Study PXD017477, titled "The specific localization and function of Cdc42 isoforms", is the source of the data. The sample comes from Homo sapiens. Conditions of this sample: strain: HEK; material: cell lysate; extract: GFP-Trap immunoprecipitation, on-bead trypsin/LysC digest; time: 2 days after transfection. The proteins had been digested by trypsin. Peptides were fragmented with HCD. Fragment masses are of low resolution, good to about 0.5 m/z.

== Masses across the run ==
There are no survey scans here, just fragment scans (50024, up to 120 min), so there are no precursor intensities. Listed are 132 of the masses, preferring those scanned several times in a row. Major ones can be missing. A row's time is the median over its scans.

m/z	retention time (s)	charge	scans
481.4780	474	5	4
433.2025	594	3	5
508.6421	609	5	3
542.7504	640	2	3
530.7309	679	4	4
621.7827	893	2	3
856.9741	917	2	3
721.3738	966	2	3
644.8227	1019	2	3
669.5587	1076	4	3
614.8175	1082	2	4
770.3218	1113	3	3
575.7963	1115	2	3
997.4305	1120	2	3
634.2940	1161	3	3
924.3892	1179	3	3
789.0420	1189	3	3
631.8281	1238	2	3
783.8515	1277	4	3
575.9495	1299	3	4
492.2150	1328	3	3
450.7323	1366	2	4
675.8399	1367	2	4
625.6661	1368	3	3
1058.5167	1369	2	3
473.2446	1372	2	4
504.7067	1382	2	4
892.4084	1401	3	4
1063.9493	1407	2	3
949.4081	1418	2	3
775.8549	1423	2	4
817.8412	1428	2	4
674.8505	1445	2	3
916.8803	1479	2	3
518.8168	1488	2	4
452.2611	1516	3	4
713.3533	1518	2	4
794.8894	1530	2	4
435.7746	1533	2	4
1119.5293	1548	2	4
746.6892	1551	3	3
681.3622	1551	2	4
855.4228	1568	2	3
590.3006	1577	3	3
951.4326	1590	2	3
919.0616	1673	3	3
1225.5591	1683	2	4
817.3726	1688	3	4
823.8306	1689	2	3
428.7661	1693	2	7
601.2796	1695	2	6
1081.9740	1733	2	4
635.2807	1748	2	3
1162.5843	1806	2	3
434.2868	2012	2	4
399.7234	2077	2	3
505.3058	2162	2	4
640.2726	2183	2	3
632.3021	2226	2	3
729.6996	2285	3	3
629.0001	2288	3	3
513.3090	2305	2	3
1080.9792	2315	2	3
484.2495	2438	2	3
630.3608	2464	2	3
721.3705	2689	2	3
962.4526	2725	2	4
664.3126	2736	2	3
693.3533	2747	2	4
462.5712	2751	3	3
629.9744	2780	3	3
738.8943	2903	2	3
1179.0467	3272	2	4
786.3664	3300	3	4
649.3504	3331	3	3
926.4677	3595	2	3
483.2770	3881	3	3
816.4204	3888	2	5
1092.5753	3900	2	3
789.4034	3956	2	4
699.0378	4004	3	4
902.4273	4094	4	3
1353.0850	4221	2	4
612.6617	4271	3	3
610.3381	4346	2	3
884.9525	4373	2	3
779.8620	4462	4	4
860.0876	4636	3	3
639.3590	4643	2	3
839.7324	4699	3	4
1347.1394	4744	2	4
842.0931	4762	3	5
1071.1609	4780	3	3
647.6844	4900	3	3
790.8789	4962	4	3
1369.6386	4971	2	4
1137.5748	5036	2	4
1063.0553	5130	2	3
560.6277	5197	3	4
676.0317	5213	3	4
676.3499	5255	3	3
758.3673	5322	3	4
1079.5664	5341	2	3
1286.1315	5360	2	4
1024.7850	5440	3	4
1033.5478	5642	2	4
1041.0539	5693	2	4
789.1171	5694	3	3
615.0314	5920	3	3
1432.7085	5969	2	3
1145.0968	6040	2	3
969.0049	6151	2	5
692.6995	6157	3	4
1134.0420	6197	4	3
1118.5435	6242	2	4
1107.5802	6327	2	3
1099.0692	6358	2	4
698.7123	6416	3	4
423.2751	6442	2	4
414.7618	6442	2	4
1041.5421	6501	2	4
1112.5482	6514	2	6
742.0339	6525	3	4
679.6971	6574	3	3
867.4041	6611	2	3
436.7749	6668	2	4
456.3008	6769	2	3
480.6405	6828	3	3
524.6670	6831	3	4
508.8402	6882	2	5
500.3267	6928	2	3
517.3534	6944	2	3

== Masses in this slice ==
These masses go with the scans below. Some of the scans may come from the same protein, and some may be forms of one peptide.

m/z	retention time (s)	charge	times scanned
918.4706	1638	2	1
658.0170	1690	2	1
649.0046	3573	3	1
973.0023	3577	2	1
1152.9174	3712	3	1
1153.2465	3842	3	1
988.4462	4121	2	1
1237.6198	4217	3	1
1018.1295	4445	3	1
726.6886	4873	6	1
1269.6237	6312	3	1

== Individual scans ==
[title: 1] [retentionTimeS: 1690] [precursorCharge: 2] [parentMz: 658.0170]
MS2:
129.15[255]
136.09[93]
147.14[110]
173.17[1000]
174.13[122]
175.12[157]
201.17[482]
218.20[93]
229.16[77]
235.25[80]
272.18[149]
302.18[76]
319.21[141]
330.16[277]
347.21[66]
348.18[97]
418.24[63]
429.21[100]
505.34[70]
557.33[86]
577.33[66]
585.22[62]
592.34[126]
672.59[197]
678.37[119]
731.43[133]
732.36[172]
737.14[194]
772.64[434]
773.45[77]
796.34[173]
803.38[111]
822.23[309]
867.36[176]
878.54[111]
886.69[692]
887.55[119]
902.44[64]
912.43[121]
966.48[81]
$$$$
Fragment assignments: -
Candidates: none found

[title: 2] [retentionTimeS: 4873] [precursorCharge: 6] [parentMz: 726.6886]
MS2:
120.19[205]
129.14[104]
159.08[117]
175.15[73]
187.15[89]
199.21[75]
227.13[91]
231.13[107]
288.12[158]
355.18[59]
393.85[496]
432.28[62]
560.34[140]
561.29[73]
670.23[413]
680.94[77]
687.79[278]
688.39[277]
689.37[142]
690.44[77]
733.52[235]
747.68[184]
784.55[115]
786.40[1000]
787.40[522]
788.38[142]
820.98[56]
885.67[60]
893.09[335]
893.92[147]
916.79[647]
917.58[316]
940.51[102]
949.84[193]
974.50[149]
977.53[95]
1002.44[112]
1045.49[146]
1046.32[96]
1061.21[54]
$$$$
Fragment assignments: 120.19 = imm. F | 159.08 = imm. W | 175.15 = y1 | 393.85 = y6++ | 432.28 = y3 | 560.34 = y4 | 680.94 = b12-H2O++ | 689.37 = y5 | 690.44 = y5 isotope | 747.68 = b13++ or b19-H2O+++ | 786.40 = y6 | 787.40 = y6 isotope | 820.98 = b14++ | 885.67 = b15++ | 893.09 = b23+++ | 916.79 = b24+++ | 949.84 = b25+++ | 974.50 = y8 | 1002.44 = b27+++ | 1045.49 = b28+++ | 1061.21 = b18++
Candidates:
#1 KEKERPEISPPSDFEHTIHVGFDAVTGEFTGMPEQWAR [90%]
Protein: Serine/threonine-protein kinase PAK 2 (PAK2, Q13177)

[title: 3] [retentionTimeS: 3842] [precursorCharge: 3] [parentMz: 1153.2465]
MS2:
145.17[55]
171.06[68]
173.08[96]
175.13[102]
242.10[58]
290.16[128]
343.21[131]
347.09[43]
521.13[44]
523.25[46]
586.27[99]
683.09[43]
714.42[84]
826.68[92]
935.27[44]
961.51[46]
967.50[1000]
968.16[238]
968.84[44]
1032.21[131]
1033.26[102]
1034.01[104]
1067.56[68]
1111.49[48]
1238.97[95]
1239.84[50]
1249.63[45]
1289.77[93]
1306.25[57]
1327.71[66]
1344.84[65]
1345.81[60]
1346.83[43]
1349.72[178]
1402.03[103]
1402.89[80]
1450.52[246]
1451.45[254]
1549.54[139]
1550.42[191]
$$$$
Fragment assignments: 145.17 = a2 | 173.08 = b2 | 175.13 = y1 | 242.10 = b3-H2O | 290.16 = y2 | 343.21 = b4-H2O | 521.13 = y9++ | 683.09 = y12++ | 826.68 = y15++ | 967.50 = y28+++ | 1032.21 = y19++ | 1238.97 = y24++ | 1402.03 = y27++ | 1450.52 = y28++ | 1549.54 = y30++
Candidates:
#1 TASTPTPPQTGGGLEPQAN(deam)GETPQVAVIVRPDDR [30%]
Protein: Eukaryotic translation initiation factor 4 gamma 1 (EIF4G1, Q04637), if the peptide is right

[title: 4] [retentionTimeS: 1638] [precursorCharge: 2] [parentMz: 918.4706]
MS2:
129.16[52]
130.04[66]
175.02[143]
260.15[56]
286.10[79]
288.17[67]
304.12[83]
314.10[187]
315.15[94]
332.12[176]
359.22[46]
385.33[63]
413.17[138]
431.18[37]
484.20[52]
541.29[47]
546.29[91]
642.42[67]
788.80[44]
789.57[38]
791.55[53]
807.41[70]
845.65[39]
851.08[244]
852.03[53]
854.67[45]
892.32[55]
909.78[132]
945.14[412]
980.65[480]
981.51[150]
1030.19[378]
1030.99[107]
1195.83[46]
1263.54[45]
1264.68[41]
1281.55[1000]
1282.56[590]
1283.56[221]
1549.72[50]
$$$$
Fragment assignments: 129.16 = y1-H2O | 130.04 = y1-NH3 | 260.15 = y2 | 359.22 = b3 | 546.29 = b9++ | 845.65 = b14++ | 909.78 = parent-H2O++
Candidates:
#1 MVQFEENGRKEIDIK [90%]
Protein: T-complex protein 1 subunit gamma (CCT3, P49368)

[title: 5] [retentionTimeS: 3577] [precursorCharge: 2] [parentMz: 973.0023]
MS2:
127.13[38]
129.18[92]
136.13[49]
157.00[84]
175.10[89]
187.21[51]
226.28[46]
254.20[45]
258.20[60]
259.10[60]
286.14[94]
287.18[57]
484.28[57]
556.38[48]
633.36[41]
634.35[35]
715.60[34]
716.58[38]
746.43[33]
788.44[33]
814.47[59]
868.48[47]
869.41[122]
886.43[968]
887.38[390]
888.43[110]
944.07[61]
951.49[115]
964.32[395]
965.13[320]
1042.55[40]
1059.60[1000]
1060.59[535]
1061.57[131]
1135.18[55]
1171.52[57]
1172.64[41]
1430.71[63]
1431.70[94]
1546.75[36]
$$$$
Fragment assignments: 129.18 = a1 | 157.00 = y1-H2O | 175.10 = y1 | 226.28 = a2 | 254.20 = b2 | 258.20 = y2-H2O | 259.10 = y2-NH3 | 484.28 = b4 | 868.48 = b8-H2O | 869.41 = b8-NH3 | 886.43 = b8 | 887.38 = b8 isotope | 964.32 = parent-H2O++ | 1042.55 = y10-NH3 | 1059.60 = y10 | 1060.59 = y10 isotope
Candidates:
#1 RPTEICADPQFIIGGATR [90%]
Protein: Calpain-2 catalytic subunit (CAPN2, P17655)

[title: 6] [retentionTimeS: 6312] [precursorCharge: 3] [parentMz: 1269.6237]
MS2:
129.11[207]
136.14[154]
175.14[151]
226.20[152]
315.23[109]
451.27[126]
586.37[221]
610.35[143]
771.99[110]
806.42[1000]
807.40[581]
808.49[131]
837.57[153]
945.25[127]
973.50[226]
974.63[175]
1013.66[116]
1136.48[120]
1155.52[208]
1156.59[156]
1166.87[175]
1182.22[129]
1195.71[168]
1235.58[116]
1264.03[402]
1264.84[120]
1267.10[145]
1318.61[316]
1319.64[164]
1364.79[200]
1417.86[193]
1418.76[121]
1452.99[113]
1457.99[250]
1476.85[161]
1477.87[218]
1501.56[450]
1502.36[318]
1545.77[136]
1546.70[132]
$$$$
Fragment assignments: 129.11 = a1 | 136.14 = imm. Y | 175.14 = y1 | 226.20 = b3++ | 451.27 = b3 | 610.35 = y5 | 806.42 = y7 | 807.40 = y7 isotope | 837.57 = y15++ | 973.50 = b7 | 1136.48 = b8 | 1155.52 = y10 | 1156.59 = y10 isotope | 1195.71 = b21++ | 1264.03 = parent-H2O+++ | 1318.61 = y11 | 1319.64 = y11 isotope | 1417.86 = y26++ | 1476.85 = b11 | 1501.56 = b26++ | 1545.77 = y14 | 1546.70 = y14 isotope
Candidates:
#1 RFFPYYVYNIIGGLDEEGKGAVYSFDPVGSYQR [90%]
Protein: Proteasome subunit beta type-1 (PSMB1, P20618)

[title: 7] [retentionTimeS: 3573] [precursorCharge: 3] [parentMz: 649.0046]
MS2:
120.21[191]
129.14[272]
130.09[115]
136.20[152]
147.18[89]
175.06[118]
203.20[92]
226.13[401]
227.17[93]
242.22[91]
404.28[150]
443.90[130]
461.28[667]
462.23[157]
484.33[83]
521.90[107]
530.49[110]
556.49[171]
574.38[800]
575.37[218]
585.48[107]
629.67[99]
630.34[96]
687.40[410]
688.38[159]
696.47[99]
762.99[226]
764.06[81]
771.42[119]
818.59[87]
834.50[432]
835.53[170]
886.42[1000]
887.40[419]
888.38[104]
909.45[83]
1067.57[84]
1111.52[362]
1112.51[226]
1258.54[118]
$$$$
Same neutral mass as scan 5, at another charge and at about the same time. Recurring here: scan 5's b4, b8 and y1.
Fragment assignments: 120.21 = imm. F | 129.14 = a1 | 175.06 = y1 | 226.13 = a2 | 404.28 = y4 | 443.90 = b8++ | 461.28 = y5 | 462.23 = y5 isotope | 484.33 = b4 | 530.49 = y10++ | 556.49 = b10++ | 574.38 = y6 | 575.37 = y6 isotope | 629.67 = b11++ | 687.40 = y7 | 688.38 = y7 isotope | 771.42 = b7 or b14++ | 834.50 = y8 | 886.42 = b8 | 887.40 = b8 isotope | 1111.52 = b10 | 1112.51 = b10 isotope | 1258.54 = b11
Candidates:
#1 RPTEICADPQFIIGGATR [90%]
Protein: Calpain-2 catalytic subunit (CAPN2, P17655)

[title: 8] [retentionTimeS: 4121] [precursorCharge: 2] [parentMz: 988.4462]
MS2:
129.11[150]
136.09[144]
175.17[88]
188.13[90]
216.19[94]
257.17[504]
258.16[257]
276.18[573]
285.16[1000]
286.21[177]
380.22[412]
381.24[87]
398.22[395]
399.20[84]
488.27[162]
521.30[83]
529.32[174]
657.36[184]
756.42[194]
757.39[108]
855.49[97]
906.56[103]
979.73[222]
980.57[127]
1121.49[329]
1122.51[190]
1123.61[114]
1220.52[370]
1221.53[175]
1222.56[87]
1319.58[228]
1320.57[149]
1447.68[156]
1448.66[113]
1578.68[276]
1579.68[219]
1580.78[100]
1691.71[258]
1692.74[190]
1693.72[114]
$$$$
Fragment assignments: -
Candidates: unknown

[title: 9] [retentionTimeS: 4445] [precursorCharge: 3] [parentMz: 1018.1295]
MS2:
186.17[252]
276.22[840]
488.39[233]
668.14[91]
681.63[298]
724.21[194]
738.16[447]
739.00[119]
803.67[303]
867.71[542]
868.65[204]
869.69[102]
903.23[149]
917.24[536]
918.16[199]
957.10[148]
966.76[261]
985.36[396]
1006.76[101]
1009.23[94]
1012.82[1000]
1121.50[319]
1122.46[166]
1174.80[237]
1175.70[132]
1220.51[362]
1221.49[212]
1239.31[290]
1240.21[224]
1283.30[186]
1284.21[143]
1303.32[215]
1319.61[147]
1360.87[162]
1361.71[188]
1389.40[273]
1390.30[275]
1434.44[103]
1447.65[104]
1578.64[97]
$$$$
Fragment assignments: 186.17 = b2 | 276.22 = y2 | 681.63 = b11++ | 724.21 = y13++ | 738.16 = b12++ | 803.67 = b13++ | 867.71 = b14++ | 917.24 = b15++ | 966.76 = b16++ | 1009.23 = b17-H2O++ | 1121.50 = y10 | 1122.46 = y10 isotope | 1174.80 = y20++ | 1220.51 = y11 | 1221.49 = y11 isotope | 1239.31 = y21++ | 1303.32 = y22++ | 1319.61 = y12 | 1360.87 = y23++ | 1361.71 = b11 | 1389.40 = b24++ | 1434.44 = y24++ | 1447.65 = y13 | 1578.64 = y14
Candidates:
#1 ANFDKESERHFIMQVVCE[-18.0106]ATQCP[+15.9949]DTR [40%]
Protein: Importin subunit beta-1 (KPNB1, Q14974), if the peptide is right

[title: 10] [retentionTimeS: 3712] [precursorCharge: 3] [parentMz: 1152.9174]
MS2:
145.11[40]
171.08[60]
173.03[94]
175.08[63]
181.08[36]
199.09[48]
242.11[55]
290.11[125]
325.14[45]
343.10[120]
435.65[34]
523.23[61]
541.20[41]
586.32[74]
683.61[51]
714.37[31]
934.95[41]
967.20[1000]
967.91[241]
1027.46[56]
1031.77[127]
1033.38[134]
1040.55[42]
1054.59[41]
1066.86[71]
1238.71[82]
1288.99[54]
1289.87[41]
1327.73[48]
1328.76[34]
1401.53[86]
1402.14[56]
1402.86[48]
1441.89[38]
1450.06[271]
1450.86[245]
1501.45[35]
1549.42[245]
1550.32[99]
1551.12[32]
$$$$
Fragment assignments: 145.11 = a2 | 173.03 = b2 | 175.08 = y1 | 181.08 = b4++ | 242.11 = b3-H2O | 290.11 = y2 | 343.10 = b4-H2O | 435.65 = y7++ | 541.20 = b6-H2O | 967.20 = y28+++ | 1031.77 = y19++ | 1040.55 = y9 | 1066.86 = y31+++ | 1288.99 = y25++ | 1401.53 = y27++ | 1450.06 = y28++
Candidates:
#1 TASTPTPPQTGGGLEPQANGETPQVAVIVRPDDR [90%]
Protein: Eukaryotic translation initiation factor 4 gamma 1 (EIF4G1, Q04637)

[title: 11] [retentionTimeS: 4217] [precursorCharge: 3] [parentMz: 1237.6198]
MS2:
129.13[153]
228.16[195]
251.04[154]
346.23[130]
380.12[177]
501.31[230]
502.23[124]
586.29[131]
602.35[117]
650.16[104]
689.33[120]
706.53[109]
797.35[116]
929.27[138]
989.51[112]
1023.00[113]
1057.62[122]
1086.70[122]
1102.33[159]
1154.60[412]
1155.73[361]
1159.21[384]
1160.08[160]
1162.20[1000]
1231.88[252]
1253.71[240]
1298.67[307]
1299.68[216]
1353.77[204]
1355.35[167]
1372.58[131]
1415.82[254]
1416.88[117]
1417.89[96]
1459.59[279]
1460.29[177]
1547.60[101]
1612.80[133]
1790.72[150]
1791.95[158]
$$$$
Fragment assignments: 129.13 = y1-H2O | 228.16 = b2 | 346.23 = y3 | 602.35 = b5-NH3 | 689.33 = b6-NH3 | 706.53 = b6 | 929.27 = y8 | 1057.62 = y9 | 1154.60 = y10 | 1155.73 = y10 isotope | 1162.20 = y30+++ | 1231.88 = parent-H2O+++ | 1253.71 = y11 | 1372.58 = b12 | 1459.59 = y25++ | 1612.80 = y28++
Candidates:
#1 INPYMSSPCHIEMILTEKEQIVPKPEEEVAQK [90%]
Protein: Large ribosomal subunit protein uL22 (RPL17, P18621)

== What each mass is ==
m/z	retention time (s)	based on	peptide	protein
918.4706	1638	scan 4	MVQFEENGRKEIDIK	CCT3
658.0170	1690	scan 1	unlabelled	-
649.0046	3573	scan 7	RPTEICADPQFIIGGATR	CAPN2
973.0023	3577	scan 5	RPTEICADPQFIIGGATR	CAPN2
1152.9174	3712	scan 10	TASTPTPPQTGGGLEPQANGETPQVAVIVRPDDR	EIF4G1
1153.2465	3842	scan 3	TASTPTPPQTGGGLEPQAN(deam)GETPQVAVIVRPDDR (only a guess)	EIF4G1, if the peptide is right
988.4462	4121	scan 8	unlabelled	-
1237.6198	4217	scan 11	INPYMSSPCHIEMILTEKEQIVPKPEEEVAQK	RPL17
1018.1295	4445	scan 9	ANFDKESERHFIMQVVCE[-18.0106]ATQCP[+15.9949]DTR (only a guess)	KPNB1, if the peptide is right
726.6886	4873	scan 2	KEKERPEISPPSDFEHTIHVGFDAVTGEFTGMPEQWAR	PAK2
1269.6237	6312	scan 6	RFFPYYVYNIIGGLDEEGKGAVYSFDPVGSYQR	PSMB1